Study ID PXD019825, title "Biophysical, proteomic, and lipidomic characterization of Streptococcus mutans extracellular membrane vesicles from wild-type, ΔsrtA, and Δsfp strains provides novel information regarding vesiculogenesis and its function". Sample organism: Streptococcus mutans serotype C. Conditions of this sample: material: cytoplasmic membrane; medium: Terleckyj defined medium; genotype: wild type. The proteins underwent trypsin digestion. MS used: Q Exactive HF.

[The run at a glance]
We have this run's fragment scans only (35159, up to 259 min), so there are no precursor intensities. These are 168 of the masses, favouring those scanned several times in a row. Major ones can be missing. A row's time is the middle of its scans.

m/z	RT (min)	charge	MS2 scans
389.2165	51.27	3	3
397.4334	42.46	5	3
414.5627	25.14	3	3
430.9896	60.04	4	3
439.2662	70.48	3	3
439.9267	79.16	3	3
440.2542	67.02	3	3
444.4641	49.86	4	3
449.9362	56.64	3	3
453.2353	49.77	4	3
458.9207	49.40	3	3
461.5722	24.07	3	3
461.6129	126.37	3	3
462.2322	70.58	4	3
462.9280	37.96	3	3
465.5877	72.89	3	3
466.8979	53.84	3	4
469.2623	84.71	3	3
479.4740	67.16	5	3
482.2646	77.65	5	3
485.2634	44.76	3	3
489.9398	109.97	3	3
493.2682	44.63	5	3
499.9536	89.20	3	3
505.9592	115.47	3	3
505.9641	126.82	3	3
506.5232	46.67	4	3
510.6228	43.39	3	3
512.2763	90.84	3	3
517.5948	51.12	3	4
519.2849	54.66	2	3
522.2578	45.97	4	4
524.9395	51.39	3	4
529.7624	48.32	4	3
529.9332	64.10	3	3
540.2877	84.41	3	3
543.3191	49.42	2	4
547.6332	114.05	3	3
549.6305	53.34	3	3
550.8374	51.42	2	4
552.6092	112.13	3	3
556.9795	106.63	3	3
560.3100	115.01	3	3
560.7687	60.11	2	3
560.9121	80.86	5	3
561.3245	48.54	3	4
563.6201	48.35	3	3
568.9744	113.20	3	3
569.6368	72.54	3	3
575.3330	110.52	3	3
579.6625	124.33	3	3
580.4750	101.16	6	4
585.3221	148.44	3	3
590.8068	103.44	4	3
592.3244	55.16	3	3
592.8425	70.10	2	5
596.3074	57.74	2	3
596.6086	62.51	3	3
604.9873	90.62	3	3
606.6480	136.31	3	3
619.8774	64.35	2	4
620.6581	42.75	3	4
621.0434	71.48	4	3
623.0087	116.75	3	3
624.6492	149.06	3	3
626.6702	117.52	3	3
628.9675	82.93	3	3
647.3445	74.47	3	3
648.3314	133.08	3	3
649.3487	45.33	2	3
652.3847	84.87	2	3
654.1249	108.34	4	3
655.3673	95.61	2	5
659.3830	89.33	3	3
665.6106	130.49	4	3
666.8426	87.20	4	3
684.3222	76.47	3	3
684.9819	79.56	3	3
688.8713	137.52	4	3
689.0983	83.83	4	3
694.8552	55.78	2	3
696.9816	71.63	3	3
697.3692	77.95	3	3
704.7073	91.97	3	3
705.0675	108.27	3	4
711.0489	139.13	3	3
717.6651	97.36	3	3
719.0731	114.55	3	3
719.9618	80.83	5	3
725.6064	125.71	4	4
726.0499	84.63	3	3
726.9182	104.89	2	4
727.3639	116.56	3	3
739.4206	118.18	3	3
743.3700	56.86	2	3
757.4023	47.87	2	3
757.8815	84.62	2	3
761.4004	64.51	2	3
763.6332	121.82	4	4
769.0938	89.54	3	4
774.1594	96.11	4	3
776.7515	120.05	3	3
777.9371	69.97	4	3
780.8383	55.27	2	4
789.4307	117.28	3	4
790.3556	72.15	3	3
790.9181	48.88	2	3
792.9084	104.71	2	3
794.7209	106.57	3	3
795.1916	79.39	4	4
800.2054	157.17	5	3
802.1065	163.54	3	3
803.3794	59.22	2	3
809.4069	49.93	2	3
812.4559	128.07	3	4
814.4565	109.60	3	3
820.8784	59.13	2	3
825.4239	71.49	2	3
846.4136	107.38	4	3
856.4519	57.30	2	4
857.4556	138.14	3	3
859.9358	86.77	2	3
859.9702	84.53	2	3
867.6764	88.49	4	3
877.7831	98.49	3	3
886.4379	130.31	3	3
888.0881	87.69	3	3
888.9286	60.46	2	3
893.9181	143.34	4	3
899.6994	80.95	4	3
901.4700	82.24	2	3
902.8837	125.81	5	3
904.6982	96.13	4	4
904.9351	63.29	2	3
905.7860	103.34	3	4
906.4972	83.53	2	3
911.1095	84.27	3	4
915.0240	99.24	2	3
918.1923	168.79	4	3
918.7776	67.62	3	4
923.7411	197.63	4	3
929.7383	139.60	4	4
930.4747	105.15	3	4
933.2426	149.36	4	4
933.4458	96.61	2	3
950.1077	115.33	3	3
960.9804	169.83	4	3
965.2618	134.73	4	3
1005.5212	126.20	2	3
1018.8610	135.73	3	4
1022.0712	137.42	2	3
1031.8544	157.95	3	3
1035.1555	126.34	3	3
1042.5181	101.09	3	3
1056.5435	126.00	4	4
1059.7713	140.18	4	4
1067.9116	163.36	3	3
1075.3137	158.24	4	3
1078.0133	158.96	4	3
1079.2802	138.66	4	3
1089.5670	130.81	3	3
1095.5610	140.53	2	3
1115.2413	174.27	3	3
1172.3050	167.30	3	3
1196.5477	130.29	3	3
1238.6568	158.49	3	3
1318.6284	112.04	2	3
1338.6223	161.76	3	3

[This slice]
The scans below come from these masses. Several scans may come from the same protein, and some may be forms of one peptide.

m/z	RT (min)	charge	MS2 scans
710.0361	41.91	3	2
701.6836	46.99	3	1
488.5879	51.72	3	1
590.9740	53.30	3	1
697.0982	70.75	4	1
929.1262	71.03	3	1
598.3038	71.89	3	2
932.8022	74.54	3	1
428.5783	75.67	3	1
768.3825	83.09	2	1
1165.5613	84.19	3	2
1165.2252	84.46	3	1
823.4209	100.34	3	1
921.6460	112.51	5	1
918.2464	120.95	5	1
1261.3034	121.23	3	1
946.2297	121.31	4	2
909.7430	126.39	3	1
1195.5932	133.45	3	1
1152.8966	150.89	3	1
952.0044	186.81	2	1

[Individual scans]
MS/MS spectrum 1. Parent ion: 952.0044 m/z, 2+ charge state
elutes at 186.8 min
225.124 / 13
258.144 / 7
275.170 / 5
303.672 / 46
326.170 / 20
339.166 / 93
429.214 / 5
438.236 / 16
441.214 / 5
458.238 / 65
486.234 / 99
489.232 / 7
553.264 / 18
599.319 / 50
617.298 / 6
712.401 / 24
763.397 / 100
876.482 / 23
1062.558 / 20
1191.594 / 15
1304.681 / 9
Proposed sequence: [-17.0265]-QLNFLLEWLPIDYQK
Assignment confidence: confident
Source protein: Esterase family protein (IGS65_001445, A0AAX1K348)
Assigned peaks:
mz,ion
225.124,b2
258.144,y2-NH3
275.170,y2
326.170,PID internal
339.166,b3
429.214,LEW internal
438.236,y3
458.238,a4
486.234,b4
489.232,PIDY internal
553.264,y4
599.319,b5
712.401,b6
763.397,y6
876.482,y7
1062.558,y8
1191.594,y9
1304.681,y10

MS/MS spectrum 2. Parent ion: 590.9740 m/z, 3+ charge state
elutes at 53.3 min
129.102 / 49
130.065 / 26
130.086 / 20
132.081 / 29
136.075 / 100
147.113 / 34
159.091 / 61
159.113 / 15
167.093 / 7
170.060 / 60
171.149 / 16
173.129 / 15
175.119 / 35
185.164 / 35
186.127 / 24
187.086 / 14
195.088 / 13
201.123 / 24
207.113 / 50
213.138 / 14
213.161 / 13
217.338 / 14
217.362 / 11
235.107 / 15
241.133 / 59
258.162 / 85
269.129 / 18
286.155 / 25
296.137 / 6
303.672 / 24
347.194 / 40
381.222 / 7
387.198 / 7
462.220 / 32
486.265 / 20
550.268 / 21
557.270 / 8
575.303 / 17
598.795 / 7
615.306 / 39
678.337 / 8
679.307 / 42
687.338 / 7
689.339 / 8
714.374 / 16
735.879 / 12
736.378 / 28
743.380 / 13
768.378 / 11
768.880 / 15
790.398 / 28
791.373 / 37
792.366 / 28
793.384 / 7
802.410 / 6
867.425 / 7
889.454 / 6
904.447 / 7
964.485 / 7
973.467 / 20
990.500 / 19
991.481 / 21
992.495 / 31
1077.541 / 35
Proposed sequence: WVLTGHSTVTNLN[+0.9840]AEK
Assignment confidence: confident
Source protein: Adhesin (IGS65_004350, A0AAX1K4J4)
Assigned peaks:
mz,ion
129.102,y1-H2O
130.086,y1-NH3
147.113,y1
159.091,imm W
258.162,a2
286.155,b2
296.137,TGH internal
347.194,y3
381.222,b3-H2O
462.220,y4
575.303,y5
598.795,b11++
678.337,y13-NH3++
689.339,y6
743.380,y14++
790.398,y7
889.454,y8
973.467,y9-NH3
990.500,y9
1077.541,y10

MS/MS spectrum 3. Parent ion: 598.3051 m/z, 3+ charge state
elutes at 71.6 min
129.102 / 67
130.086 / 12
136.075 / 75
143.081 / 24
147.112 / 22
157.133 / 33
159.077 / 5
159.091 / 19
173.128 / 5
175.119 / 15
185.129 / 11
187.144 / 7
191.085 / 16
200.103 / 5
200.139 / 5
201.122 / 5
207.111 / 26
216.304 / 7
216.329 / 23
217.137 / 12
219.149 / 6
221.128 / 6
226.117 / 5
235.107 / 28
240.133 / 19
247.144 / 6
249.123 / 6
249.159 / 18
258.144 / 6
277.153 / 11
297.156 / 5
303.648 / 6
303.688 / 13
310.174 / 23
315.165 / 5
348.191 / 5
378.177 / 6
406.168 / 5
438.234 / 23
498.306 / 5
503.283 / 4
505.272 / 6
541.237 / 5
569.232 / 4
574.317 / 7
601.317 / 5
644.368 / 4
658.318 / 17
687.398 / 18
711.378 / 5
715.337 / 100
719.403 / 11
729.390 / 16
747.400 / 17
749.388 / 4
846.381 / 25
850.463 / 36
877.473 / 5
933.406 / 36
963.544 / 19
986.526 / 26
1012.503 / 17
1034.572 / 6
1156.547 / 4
Proposed sequence: EKTFIAGLSMGGYGAYK
Assignment confidence: confident
Source protein: Esterase family protein (IGS65_001445, A0AAX1K348)
Assigned peaks:
mz,ion
129.102,y1-H2O
130.086,y1-NH3
136.075,imm Y
147.112,y1
240.133,b2-H2O
258.144,b2
310.174,y2
438.234,y4
658.318,y6
715.337,y7
719.403,a7
729.390,b7-H2O
747.400,b7
846.381,y8
933.406,y9
1156.547,y12-H2O

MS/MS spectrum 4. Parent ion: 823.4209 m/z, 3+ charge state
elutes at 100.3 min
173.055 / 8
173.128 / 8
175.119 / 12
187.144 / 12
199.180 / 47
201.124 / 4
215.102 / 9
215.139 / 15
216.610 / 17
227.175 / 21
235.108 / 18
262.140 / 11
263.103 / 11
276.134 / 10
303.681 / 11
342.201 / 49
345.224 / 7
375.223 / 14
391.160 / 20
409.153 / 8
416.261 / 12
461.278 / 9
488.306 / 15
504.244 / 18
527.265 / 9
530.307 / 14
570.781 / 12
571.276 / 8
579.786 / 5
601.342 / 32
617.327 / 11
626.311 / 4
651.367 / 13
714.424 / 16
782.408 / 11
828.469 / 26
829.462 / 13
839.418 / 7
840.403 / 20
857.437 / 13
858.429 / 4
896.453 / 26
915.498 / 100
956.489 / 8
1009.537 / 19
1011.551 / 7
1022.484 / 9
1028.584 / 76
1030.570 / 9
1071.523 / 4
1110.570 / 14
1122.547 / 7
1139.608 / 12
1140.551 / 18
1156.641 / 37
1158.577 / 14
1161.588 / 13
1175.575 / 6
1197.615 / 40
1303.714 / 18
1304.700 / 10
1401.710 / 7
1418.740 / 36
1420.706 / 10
Proposed sequence: QTLKGDVDVDSISTLNMYLLDK
Assignment confidence: confident
Source protein: Adhesin (IGS65_004350, A0AAX1K4J4)
Assigned peaks:
mz,ion
262.140,y2
375.223,y3
409.153,NMY internal
488.306,y4
527.265,b10-H2O++
570.781,b11-H2O++
571.276,b11-NH3++
579.786,b11++
626.311,b6-NH3
651.367,y5
782.408,y6
839.418,b8-H2O
840.403,b8-NH3
857.437,b8
896.453,y7
956.489,b9
1009.537,y8
1071.523,b10
1110.570,y9
1140.551,b11-H2O
1158.577,b11
1161.588,b21++
1197.615,y10
Likely interfering peptide: LIDFQLSNLANAGIR, charge 2, m/z 822.96; its peaks: y1 175.119, b2 227.175, b3 342.201, y3 345.224, y4 416.261, y5 530.307, y6 601.342, b5 617.327, y7 714.424, y8 828.469, y9 915.498, y10 1028.584, y11 1156.641, y12 1303.714, y13 1418.740

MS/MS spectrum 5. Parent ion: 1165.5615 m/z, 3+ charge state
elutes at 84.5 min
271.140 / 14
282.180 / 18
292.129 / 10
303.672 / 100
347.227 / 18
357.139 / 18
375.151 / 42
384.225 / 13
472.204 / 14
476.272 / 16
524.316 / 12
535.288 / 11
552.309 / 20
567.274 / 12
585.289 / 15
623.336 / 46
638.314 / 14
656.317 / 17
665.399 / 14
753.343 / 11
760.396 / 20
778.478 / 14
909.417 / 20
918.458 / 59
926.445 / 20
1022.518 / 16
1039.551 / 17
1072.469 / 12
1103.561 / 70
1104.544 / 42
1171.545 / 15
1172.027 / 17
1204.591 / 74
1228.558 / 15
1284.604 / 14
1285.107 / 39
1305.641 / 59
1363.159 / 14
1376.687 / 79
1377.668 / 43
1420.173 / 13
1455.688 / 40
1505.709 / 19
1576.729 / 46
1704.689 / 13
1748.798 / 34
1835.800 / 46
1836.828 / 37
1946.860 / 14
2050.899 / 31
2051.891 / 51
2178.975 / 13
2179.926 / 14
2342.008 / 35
Proposed sequence: TASDPIANGVIIYQSQ[+0.9840]SGDAEATTGQSAHFELSK
Assignment confidence: possible
Other candidates: TASDPIANGVIIYQ[+0.9840]SQSGDAEATTGQSAHFELSK - unlikely
Source protein: Adhesin (IGS65_004350, A0AAX1K4J4), if the peptide is right
Assigned peaks, assuming the first:
mz,ion
271.140,NGV internal
282.180,PIA internal
292.129,YQ internal
347.227,y3
357.139,b4-H2O
375.151,b4
384.225,NGVI internal
472.204,b5
476.272,y4
552.309,PIANGV internal
567.274,b6-H2O
585.289,b6
623.336,y5
638.314,b7-H2O
656.317,b7
753.343,b8-NH3
760.396,y6
909.417,b10-NH3
918.458,y8
926.445,b10
1022.518,b11-NH3
1039.551,b11
1103.561,y10
1172.027,y22++
1204.591,y11
1228.558,y23++
1285.107,y24++
1305.641,y12
1363.159,y26++
1376.687,y13
1420.173,y27++
1455.688,y28++
1505.709,y14
1576.729,y15
1748.798,y17
1946.860,y19-H2O
2051.891,y20

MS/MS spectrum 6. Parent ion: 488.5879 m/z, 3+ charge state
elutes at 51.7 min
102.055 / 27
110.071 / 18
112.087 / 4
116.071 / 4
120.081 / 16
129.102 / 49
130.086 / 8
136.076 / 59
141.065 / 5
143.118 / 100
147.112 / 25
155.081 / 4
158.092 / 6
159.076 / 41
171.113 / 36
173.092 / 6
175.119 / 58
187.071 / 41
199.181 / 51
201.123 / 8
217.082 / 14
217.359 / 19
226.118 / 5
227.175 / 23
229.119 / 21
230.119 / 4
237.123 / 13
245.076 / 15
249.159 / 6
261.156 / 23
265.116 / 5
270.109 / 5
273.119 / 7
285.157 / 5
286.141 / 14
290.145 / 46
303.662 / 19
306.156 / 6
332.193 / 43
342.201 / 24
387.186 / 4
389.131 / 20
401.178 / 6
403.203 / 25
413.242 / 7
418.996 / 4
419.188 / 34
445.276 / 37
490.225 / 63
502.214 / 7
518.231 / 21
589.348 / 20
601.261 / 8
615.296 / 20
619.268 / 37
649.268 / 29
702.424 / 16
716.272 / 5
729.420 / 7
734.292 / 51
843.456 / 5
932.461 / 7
Proposed sequence: GLDATYNGNIIANK
Assignment confidence: confident
Source protein: Adhesin (IGS65_004350, A0AAX1K4J4)
Assigned peaks:
mz,ion
129.102,y1-H2O
130.086,y1-NH3
136.076,imm Y
143.118,a2
147.112,y1
171.113,b2
261.156,y2
285.157,GNI internal
286.141,b3
332.193,y3
445.276,y4
729.420,y7
843.456,y8
Likely interfering peptide: IIDASDIDEAEDR, charge 3, m/z 487.90; its peaks: y1 175.119, b2 227.175, y2 290.145, b3 342.201, b4 413.242, y3 419.188, y4 490.225, b6 615.296, y5 619.268, y6 734.292

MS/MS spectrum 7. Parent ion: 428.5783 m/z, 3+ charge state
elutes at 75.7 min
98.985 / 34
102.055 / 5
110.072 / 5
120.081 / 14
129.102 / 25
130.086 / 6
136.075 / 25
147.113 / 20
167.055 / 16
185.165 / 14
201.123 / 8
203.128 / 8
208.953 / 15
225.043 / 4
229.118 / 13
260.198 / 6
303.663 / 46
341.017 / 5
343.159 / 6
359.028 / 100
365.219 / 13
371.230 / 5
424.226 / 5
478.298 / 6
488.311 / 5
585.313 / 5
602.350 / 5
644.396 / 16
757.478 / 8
Proposed sequence: LDLPSGVNVEIK
Assignment confidence: probable
Source protein: Small ribosomal subunit protein uS10 (rpsJ, P48853)
Assigned peaks:
mz,ion
102.055,imm E
129.102,y1-H2O
130.086,y1-NH3
147.113,y1
201.123,a2
229.118,b2
260.198,y2
371.230,y3-H2O
488.311,y4
602.350,y5

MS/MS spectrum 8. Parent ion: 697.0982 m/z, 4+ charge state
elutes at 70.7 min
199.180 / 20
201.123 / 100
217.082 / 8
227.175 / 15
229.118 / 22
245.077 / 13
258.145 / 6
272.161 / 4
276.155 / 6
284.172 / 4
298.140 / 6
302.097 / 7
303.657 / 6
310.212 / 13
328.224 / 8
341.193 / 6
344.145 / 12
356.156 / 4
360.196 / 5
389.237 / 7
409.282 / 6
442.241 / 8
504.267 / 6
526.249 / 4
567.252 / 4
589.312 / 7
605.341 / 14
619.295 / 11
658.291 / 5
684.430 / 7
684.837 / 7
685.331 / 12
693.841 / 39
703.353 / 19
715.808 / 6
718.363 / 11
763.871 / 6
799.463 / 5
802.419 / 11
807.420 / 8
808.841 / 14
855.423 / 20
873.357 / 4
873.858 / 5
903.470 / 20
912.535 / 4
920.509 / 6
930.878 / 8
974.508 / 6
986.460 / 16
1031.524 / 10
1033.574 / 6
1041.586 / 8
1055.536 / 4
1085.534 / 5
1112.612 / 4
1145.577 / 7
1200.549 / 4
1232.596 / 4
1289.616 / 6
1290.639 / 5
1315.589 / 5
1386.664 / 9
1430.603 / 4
Proposed sequence: LLTVAGNSANNWGTPGSNGATVNFTGHK
Assignment confidence: confident
Source protein: Adhesin (IGS65_004350, A0AAX1K4J4)
Assigned peaks:
mz,ion
199.180,a2
227.175,b2
272.161,TVA internal
284.172,y2
310.212,b3-H2O
328.224,b3
341.193,y3
356.156,PGSN internal
409.282,b4-H2O
442.241,y4
589.312,y5
684.837,y14-H2O++
693.841,y14++
703.353,y6
763.871,y16-H2O++
802.419,y7
903.470,y8
974.508,y9
1031.524,y10
1055.536,b11
1145.577,y11
1232.596,y12
1289.616,y13
1386.664,y14
Likely interfering peptide: DLDEGEDDDVMHVDDLEK, charge 3, m/z 696.96; its peaks: b2 229.118, y2 276.155, b3 344.145, y3 389.237, y4 504.267, y5 619.295, y6 718.363, y7 855.423, y8 986.460, y9 1085.534, y10 1200.549, y11 1315.589, y12 1430.603

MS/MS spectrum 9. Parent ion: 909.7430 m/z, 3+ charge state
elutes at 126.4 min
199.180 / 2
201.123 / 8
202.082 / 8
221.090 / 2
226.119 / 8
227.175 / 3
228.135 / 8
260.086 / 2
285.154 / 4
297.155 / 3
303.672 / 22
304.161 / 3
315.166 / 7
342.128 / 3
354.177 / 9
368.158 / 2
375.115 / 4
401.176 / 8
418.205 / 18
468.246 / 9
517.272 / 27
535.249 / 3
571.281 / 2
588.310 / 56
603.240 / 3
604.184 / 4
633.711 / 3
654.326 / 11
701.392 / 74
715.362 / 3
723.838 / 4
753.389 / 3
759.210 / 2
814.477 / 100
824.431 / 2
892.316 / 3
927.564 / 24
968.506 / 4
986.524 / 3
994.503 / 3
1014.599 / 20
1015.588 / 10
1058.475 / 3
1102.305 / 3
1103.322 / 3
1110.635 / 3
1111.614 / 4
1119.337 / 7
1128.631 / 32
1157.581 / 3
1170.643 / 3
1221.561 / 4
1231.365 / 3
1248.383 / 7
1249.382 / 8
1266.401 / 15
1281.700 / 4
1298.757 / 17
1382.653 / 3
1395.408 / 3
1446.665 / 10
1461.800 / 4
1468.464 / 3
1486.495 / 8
Proposed sequence: SGDDNN[+0.9840]GDNDNFYGINSILLAVNER
Assignment confidence: probable
Other candidates: SGDDN[+0.9840]NGDNDNFYGINSILLAVNER - unlikely
Source protein: Adhesin (IGS65_004350, A0AAX1K4J4)
Assigned peaks, assuming the first:
mz,ion
199.180,IL-CO internal
201.123,SI internal
202.082,NS internal
221.090,YG internal
227.175,IL internal
228.135,IN internal
260.086,b3
285.154,GIN internal
297.155,INS-H2O internal
304.161,y2
315.166,INS internal
368.158,FYG internal
375.115,b4
401.176,y3-NH3
418.205,y3
517.272,y4
571.281,y5-NH3
588.310,y5
604.184,b6
701.392,y6
759.210,b8-NH3
814.477,y7
927.564,y8
1014.599,y9
1102.305,b11-NH3
1110.635,y10-H2O
1111.614,y10-NH3
1119.337,b11
1128.631,y10
1248.383,b12-H2O
1249.382,b12-NH3
1266.401,b12
1281.700,y12-NH3
1298.757,y12
1461.800,y13
1486.495,b14

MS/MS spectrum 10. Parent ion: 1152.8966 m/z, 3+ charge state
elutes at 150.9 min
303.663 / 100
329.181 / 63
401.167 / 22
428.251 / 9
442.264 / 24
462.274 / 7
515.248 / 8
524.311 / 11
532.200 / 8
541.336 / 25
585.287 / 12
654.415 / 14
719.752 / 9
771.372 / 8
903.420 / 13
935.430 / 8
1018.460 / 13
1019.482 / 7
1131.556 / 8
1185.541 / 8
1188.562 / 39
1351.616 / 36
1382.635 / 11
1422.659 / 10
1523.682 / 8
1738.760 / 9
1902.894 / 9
Proposed sequence: TNLIVIMPSTDLAWYTNTAYGLDYYDMIAK
Assignment confidence: probable
Source protein: Esterase family protein (IGS65_001445, A0AAX1K348)
Assigned peaks:
mz,ion
329.181,b3
401.167,PSTD internal
442.264,b4
462.274,y4
524.311,b5-NH3
541.336,b5
585.287,PSTDLA internal
654.415,b6
903.420,y7
1018.460,y8
1131.556,y9
1185.541,y20-NH3++
1188.562,y10
1351.616,y11
1422.659,y12
1523.682,y13

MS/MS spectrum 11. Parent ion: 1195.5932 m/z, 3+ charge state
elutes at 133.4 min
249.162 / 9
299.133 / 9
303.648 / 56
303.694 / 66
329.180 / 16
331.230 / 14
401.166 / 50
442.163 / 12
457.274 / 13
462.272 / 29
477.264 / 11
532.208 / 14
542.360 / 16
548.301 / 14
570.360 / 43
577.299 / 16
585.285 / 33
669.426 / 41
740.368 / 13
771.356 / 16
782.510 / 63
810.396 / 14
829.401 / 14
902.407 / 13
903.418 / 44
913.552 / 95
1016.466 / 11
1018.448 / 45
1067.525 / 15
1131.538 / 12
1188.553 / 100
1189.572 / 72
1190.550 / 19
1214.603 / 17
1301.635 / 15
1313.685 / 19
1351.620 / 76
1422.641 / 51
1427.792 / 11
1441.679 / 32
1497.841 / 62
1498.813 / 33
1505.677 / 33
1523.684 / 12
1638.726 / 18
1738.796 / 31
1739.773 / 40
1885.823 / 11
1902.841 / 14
Against scan 10, the neutral mass is about 128.09 Da heavier. Recurring here: that scan's y4, y7, y8, y9, y10, y11, y12 and y13. Shifted by that mass: scan 10's b3 to 457.274 (b4 here), b4 to 570.360 (b5 here), b5 to 669.426 (b6 here), b6 to 782.510 (b7 here).
Proposed sequence: KTNLIVIMPSTDLAWYTNTAYGLDYYDMIAK
Assignment confidence: confident
Source protein: Esterase family protein (IGS65_001445, A0AAX1K348)
Assigned peaks:
mz,ion
329.180,TNL internal
331.230,y3
401.166,PSTD internal
457.274,b4
462.272,y4
542.360,a5
570.360,b5
577.299,y5
585.285,PSTDLA internal
669.426,b6
740.368,y6
782.510,b7
903.418,y7
913.552,b8
1018.448,y8
1131.538,y9
1188.553,y10
1189.572,precursor-H2O+++
1351.620,y11
1422.641,y12
1497.841,b14
1505.677,y13-H2O
1523.684,y13
1738.796,y15

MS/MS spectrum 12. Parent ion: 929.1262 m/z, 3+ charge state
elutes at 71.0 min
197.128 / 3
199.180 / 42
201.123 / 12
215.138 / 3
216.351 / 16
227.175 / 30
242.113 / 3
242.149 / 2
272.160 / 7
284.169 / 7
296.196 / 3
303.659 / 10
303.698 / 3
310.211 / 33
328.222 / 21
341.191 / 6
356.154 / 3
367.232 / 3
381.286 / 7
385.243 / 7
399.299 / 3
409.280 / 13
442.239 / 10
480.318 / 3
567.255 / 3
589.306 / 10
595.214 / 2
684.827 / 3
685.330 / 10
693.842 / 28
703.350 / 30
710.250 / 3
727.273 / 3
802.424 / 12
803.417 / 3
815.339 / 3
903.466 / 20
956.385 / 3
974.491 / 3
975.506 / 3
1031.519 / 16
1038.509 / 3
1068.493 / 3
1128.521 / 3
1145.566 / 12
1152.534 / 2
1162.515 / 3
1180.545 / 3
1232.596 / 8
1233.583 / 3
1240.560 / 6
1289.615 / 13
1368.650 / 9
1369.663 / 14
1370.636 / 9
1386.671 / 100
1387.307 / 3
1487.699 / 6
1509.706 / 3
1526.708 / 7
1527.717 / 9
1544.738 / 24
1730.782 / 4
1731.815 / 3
The same neutral mass as scan 8, in a different charge state and at about the same time. The peaks in common include that scan's y8, y9, y10, y11, y12, y13, y14 and y14++.
Proposed sequence: LLTVAGNSANNWGTPGSNGATVNFTGHK
Assignment confidence: confident
Source protein: Adhesin (IGS65_004350, A0AAX1K4J4)
Assigned peaks:
mz,ion
197.128,LT-H2O internal
199.180,a2
201.123,TV internal
215.138,LT internal
227.175,b2
242.113,PGS internal
272.160,TVA internal
284.169,y2
310.211,b3-H2O
328.222,b3
341.191,y3
356.154,PGSN internal
385.243,LTVA internal
409.280,b4-H2O
442.239,y4
480.318,b5-H2O
589.306,y5
684.827,y14-H2O++
685.330,y6-H2O
693.842,y14++
703.350,y6
802.424,y7
903.466,y8
974.491,y9
1031.519,y10
1038.509,b11-NH3
1145.566,y11
1232.596,y12
1289.615,y13
1368.650,y14-H2O
1369.663,y14-H2O M+1
1386.671,y14
1487.699,y15
1526.708,y16-H2O
1527.717,y16-NH3
1544.738,y16

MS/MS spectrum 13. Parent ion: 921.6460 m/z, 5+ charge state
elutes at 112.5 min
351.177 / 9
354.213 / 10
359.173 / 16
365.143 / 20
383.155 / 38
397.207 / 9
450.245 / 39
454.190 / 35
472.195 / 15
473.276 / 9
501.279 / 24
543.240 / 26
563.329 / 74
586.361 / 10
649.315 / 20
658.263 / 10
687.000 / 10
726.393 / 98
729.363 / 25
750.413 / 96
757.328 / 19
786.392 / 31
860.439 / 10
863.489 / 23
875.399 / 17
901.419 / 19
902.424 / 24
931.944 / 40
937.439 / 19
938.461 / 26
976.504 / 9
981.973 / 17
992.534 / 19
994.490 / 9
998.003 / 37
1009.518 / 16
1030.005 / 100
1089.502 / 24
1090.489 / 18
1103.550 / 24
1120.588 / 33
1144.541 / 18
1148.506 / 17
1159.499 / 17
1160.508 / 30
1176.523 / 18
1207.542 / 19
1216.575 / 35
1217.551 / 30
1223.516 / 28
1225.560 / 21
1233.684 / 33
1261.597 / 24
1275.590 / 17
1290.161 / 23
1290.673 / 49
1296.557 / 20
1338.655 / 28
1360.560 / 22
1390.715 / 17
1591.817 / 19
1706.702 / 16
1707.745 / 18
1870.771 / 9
Proposed sequence: HVNVIYPDASEIKEDYINDTDIPVLYLLHGM[+15.9949]GGNENSWQK isolated at M+1
Assignment confidence: probable
Other candidates: HVNVIYPDASEIKEDYIN[+0.9840]DTDIPVLYLLHGM[+15.9949]GGNENSWQK - unlikely
Source protein: Esterase family protein (IGS65_001445, A0AAX1K348)
Assigned peaks, assuming the first:
mz,ion
351.177,b3
450.245,b4
454.190,y12+++
473.276,VIYP internal
563.329,b5
586.361,PVLYL internal
687.000,y18+++
726.393,b6
875.399,y15++
931.944,y16++
937.439,b16++
938.461,b8
998.003,y18-CH4SO++
1009.518,b9
1030.005,y18++
1207.542,b21-H2O++
1216.575,b21++
1223.516,y11
1225.560,b11
1338.655,b12
1360.560,y12

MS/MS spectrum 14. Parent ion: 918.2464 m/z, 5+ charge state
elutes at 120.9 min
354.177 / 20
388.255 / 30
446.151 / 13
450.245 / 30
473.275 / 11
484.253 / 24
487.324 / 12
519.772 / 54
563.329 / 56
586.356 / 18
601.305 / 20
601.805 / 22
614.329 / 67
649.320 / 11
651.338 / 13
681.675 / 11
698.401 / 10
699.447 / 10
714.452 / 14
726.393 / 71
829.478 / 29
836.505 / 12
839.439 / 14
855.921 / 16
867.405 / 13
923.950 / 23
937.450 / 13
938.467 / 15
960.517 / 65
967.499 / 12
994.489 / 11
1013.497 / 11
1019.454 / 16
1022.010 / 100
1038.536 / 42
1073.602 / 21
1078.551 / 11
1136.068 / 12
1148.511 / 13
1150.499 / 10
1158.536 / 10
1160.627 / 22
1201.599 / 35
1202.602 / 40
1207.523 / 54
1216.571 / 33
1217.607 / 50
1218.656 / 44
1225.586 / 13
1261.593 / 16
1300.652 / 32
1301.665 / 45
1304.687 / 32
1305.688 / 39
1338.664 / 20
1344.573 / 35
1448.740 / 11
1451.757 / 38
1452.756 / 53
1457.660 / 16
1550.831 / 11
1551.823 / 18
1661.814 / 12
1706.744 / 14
Proposed sequence: HVNVIYPDASEIKEDYINDTDIPVLYLLHGMGGNENSWQK
Assignment confidence: probable
Source protein: Esterase family protein (IGS65_001445, A0AAX1K348)
Assigned peaks:
mz,ion
446.151,NDTD internal
450.245,b4
473.275,VIYP internal
563.329,b5
586.356,PVLYL internal
649.320,y17+++
681.675,y18+++
698.401,a6
699.447,PVLYLL internal
726.393,b6
855.921,b15++
867.405,y15++
923.950,y16++
937.450,b16++
938.467,b8
1013.497,y18-NH3++
1019.454,y9
1022.010,y18++
1078.551,y19++
1136.068,y20++
1150.499,y10
1207.523,y11
1216.571,b21++
1225.586,b11
1338.664,b12
1344.573,y12
1448.740,b13-H2O
1457.660,y13
Likely interfering peptide: HISYLPQQAYVFSGSIMDNLVLGAK, charge 3, m/z 917.81; its peaks: y4 388.255, y5 487.324, b5 614.329, y7 714.452, y8 829.478, b7 839.439, y9 960.517, b8 967.499, b9 1038.536, y10 1073.602, y11 1160.627, b10 1201.599, y13 1304.687, y14 1451.757, y15 1550.831

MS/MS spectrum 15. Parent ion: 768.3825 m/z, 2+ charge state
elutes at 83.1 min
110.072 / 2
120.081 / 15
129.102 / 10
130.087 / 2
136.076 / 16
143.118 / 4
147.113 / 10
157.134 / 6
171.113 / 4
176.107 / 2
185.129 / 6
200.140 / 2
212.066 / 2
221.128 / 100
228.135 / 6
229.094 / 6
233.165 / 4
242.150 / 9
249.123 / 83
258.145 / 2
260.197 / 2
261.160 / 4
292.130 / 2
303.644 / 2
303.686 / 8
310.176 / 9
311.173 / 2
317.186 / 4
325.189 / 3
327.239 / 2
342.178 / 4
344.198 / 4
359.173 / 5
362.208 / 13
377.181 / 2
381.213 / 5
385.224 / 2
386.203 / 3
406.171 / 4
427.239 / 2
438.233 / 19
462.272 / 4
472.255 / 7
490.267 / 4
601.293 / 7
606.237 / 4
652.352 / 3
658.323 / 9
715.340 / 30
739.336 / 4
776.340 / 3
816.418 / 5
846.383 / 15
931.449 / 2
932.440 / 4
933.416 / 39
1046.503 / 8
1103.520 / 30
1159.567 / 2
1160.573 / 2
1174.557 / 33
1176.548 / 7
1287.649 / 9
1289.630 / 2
Compared with scan 3, the neutral mass is about 257.14 Da lighter. Recurring here: that scan's y1, y2, y4, y6, y7, y8 and y9. Shifted by that mass: scan 3's b7 to 490.267 (b5 here).
Proposed sequence: TFIAGLSMGGYGAYK
Assignment confidence: confident
Source protein: Esterase family protein (IGS65_001445, A0AAX1K348)
Assigned peaks:
mz,ion
120.081,imm F
129.102,y1-H2O
130.087,y1-NH3
136.076,imm Y
143.118,GL-CO internal
147.113,y1
157.134,IA-CO internal
171.113,GL internal
185.129,IA internal
221.128,a2
233.165,FI-CO internal
242.150,IAG internal
249.123,b2
258.145,GLS internal
261.160,FI internal
292.130,YGA internal
310.176,y2
344.198,b3-H2O
362.208,b3
381.213,y3
438.233,y4
462.272,a5
472.255,b5-H2O
490.267,b5
601.293,y5
658.323,y6
715.340,y7
846.383,y8
933.416,y9
1046.503,y10
1103.520,y11
1174.557,y12
1287.649,y13

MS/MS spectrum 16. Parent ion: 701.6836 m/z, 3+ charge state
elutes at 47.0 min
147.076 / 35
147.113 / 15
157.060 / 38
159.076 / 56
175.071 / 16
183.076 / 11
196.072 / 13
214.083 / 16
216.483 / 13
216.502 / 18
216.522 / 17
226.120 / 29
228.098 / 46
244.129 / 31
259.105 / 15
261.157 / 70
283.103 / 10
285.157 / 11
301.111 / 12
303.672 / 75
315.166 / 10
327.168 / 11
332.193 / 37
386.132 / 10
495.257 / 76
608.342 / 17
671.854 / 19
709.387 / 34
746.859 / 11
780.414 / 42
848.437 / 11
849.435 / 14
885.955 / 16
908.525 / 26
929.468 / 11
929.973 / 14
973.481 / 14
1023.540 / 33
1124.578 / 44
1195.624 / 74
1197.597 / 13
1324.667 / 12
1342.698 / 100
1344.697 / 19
Proposed sequence: ASSSGSNGIFATDKATIYANK
Assignment confidence: confident
Source protein: Adhesin (IGS65_004350, A0AAX1K4J4)
Assigned peaks:
mz,ion
147.076,SS-CO internal
147.113,y1
157.060,SS-H2O internal
159.076,b2
175.071,SS internal
228.098,b3-H2O
244.129,y2-NH3
259.105,GSN internal
261.157,y2
285.157,NGI internal
315.166,y3-NH3
332.193,y3
495.257,y4
608.342,y5
671.854,y12++
709.387,y6
780.414,y7
848.437,y16-H2O++
885.955,y17++
908.525,y8
929.468,y18++
929.973,y18++ M+1
1023.540,y9
1124.578,y10
1195.624,y11
1342.698,y12

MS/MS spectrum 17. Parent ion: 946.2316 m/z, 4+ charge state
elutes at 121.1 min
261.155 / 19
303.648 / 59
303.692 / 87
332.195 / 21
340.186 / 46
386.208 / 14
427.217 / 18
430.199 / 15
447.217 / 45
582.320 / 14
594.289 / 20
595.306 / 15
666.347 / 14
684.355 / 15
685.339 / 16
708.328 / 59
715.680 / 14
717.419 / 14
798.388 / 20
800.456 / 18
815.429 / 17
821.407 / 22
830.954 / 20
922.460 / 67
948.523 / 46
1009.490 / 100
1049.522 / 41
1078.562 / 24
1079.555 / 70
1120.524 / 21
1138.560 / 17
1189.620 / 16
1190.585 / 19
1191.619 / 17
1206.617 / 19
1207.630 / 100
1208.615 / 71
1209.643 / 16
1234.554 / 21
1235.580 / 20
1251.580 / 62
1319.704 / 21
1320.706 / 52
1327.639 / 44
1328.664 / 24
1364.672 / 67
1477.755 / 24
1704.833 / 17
Proposed sequence: SKLTSSITSGSMFYLTNTSANIILNQSTLNFDANK
Assignment confidence: probable
Source protein: Adhesin (IGS65_004350, A0AAX1K4J4)
Assigned peaks:
mz,ion
261.155,y2
332.195,y3
430.199,y4-NH3
447.217,y4
594.289,y5
708.328,y6
717.419,b7
800.456,b8-H2O
821.407,y7
922.460,y8
1009.490,y9
1049.522,b11
1120.524,y10-NH3
1234.554,y11-NH3
1251.580,y11
1327.639,b13
1364.672,y12
1477.755,y13
1704.833,b16
Likely interfering peptide: GSSPELIQMFNNGLAALK, charge 2, m/z 945.50; its peaks: b7 684.355, y10 1078.562, y11 1206.617, y12 1319.704

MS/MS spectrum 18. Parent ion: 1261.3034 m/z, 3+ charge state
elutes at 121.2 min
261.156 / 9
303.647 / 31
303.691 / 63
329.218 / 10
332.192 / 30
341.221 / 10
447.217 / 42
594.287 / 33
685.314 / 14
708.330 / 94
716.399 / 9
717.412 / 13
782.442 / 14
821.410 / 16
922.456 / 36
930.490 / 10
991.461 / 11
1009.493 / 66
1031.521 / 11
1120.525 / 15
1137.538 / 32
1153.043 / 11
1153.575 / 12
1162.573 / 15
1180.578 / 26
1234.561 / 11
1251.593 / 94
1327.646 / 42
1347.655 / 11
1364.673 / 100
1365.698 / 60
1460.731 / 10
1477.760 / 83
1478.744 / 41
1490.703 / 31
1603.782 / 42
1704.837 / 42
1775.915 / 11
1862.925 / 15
The same neutral mass as scan 17, at another charge and at about the same time. Shared peaks include that scan's y5, y6, y7, y8, y9, y11, y12 and y13.
Proposed sequence: SKLTSSITSGSMFYLTNTSANIILNQSTLNFDANK
Assignment confidence: confident
Source protein: Adhesin (IGS65_004350, A0AAX1K4J4)
Assigned peaks:
mz,ion
261.156,y2
329.218,b3
332.192,y3
447.217,y4
594.287,y5
708.330,y6
717.412,b7
821.410,y7
922.456,y8
991.461,y9-H2O
1009.493,y9
1031.521,b11-H2O
1120.525,y10-NH3
1137.538,y10
1162.573,b12-H2O
1180.578,b12
1234.561,y11-NH3
1251.593,y11
1327.646,b13
1347.655,y12-NH3
1364.673,y12
1460.731,y13-NH3
1477.760,y13
1490.703,b14
1603.782,b15
1704.837,b16
1775.915,y16
1862.925,y17

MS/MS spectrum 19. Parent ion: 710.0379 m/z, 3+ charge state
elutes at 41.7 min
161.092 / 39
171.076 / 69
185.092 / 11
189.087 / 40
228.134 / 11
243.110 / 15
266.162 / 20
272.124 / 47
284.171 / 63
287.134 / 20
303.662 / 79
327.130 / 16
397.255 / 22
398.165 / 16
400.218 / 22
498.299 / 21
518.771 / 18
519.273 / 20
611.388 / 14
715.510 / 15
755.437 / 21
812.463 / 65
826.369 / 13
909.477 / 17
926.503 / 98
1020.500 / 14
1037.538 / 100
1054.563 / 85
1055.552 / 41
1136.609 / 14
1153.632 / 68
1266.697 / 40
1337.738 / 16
Proposed sequence: STTSAQNTALVQNGGSLTLHK
Assignment confidence: confident
Source protein: Adhesin (IGS65_004350, A0AAX1K4J4)
Assigned peaks:
mz,ion
161.092,a2
171.076,b2-H2O
189.087,b2
228.134,VQ internal
243.110,QN internal
266.162,y2-H2O
272.124,b3-H2O
284.171,y2
287.134,SAQ internal
397.255,y3
400.218,NTAL internal
498.299,y4
518.771,y10-H2O++
519.273,y10-NH3++
611.388,y5
755.437,y7
812.463,y8
909.477,y9-NH3
926.503,y9
1037.538,y10-NH3
1054.563,y10
1136.609,y11-NH3
1153.632,y11
1266.697,y12
1337.738,y13

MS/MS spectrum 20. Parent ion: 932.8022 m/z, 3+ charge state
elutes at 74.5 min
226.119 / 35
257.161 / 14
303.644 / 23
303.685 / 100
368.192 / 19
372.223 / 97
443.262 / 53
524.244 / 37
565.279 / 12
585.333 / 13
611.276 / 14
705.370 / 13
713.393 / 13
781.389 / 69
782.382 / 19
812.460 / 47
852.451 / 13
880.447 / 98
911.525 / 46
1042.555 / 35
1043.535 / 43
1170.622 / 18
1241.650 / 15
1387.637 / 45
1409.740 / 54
Proposed sequence: SAEHVSGLVYSQEPAAQMVVQAAAPQK
Assignment confidence: confident
Source protein: SAM-dependent MTase RsmB/NOP-type domain-containing protein (SMU_1139c, Q8DU19)
Assigned peaks:
mz,ion
226.119,PQ internal
257.161,y2-H2O
368.192,PAAQ internal
372.223,y3
443.262,y4
524.244,b5
585.333,y6
611.276,b6
705.370,y14++
713.393,y7
781.389,b8
812.460,y8
852.451,a9
880.447,b9
911.525,y9
1042.555,y10
1170.622,y11
1241.650,y12
1387.637,b13
1409.740,y14

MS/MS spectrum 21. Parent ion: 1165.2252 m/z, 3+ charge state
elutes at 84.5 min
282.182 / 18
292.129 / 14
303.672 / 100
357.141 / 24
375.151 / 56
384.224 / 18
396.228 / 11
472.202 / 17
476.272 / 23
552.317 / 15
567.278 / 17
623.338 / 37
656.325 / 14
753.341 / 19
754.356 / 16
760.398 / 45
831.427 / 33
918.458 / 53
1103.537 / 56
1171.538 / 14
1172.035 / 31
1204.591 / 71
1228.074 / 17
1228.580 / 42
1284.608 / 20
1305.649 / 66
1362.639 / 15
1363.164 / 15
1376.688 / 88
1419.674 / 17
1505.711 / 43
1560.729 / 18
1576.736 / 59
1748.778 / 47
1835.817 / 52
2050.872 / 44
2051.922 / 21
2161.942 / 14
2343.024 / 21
Proposed sequence: TASDPIANGVIIYQSQSGDAEATTGQSAHFELSK
Assignment confidence: confident
Source protein: Adhesin (IGS65_004350, A0AAX1K4J4)
Assigned peaks:
mz,ion
282.182,PIA internal
292.129,YQ internal
357.141,b4-H2O
375.151,b4
384.224,NGVI internal
472.202,b5
476.272,y4
567.278,b6-H2O
623.338,y5
656.325,b7
753.341,b8-NH3
760.398,y6
831.427,y7
918.458,y8
1103.537,y10
1171.538,y22++
1172.035,y22++ M+1
1204.591,y11
1228.074,y23++
1228.580,y23++ M+1
1284.608,y24++
1305.649,y12
1362.639,y26++
1376.688,y13
1419.674,y27++
1505.711,y14
1576.736,y15
1748.778,y17
1835.817,y18
2161.942,y21-NH3

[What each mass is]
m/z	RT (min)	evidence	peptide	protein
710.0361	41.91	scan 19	STTSAQNTALVQNGGSLTLHK	Adhesin (A0AAX1K4J4)
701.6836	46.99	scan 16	ASSSGSNGIFATDKATIYANK	Adhesin (A0AAX1K4J4)
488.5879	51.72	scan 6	GLDATYNGNIIANK	Adhesin (A0AAX1K4J4)
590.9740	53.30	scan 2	WVLTGHSTVTNLN[+0.9840]AEK	Adhesin (A0AAX1K4J4)
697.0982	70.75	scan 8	LLTVAGNSANNWGTPGSNGATVNFTGHK	Adhesin (A0AAX1K4J4)
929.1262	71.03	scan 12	LLTVAGNSANNWGTPGSNGATVNFTGHK	Adhesin (A0AAX1K4J4)
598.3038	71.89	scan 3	EKTFIAGLSMGGYGAYK	Esterase family protein (A0AAX1K348)
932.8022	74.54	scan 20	SAEHVSGLVYSQEPAAQMVVQAAAPQK	SAM-dependent MTase RsmB/NOP-type domain-containing protein (Q8DU19)
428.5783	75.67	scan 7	LDLPSGVNVEIK	rpsJ
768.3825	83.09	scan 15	TFIAGLSMGGYGAYK	Esterase family protein (A0AAX1K348)
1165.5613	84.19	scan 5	TASDPIANGVIIYQSQ[+0.9840]SGDAEATTGQSAHFELSK (only a guess)	Adhesin (A0AAX1K4J4), if the peptide is right
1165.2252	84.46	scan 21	TASDPIANGVIIYQSQSGDAEATTGQSAHFELSK	Adhesin (A0AAX1K4J4)
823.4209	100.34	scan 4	QTLKGDVDVDSISTLNMYLLDK	Adhesin (A0AAX1K4J4)
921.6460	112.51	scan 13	HVNVIYPDASEIKEDYINDTDIPVLYLLHGM[+15.9949]GGNENSWQK isolated at M+1	Esterase family protein (A0AAX1K348)
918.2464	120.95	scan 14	HVNVIYPDASEIKEDYINDTDIPVLYLLHGMGGNENSWQK	Esterase family protein (A0AAX1K348)
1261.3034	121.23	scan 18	SKLTSSITSGSMFYLTNTSANIILNQSTLNFDANK	Adhesin (A0AAX1K4J4)
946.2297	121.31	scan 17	SKLTSSITSGSMFYLTNTSANIILNQSTLNFDANK	Adhesin (A0AAX1K4J4)
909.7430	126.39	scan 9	SGDDNN[+0.9840]GDNDNFYGINSILLAVNER (site uncertain)	Adhesin (A0AAX1K4J4)
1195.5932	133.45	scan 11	KTNLIVIMPSTDLAWYTNTAYGLDYYDMIAK	Esterase family protein (A0AAX1K348)
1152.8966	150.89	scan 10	TNLIVIMPSTDLAWYTNTAYGLDYYDMIAK	Esterase family protein (A0AAX1K348)
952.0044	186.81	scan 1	[-17.0265]-QLNFLLEWLPIDYQK	Esterase family protein (A0AAX1K348)

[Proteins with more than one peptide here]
- Scans 1, 3, 10, 11, 13, 14 and 15: 6 peptides of Esterase family protein (IGS65_001445, A0AAX1K348). These scans cover residues 18-57, 67-97, 115-131 and 244-258 of its 263 residues.
- Scans 2, 4, 6, 8, 9, 12, 16, 17, 18, 19 and 21: 9 peptides of Adhesin (IGS65_004350, A0AAX1K4J4). These scans cover residues 82-102, 108-132, 144-164, 176-189, 272-340, 343-392 and 425-440 of its 518 residues. Scan 5 may belong here too.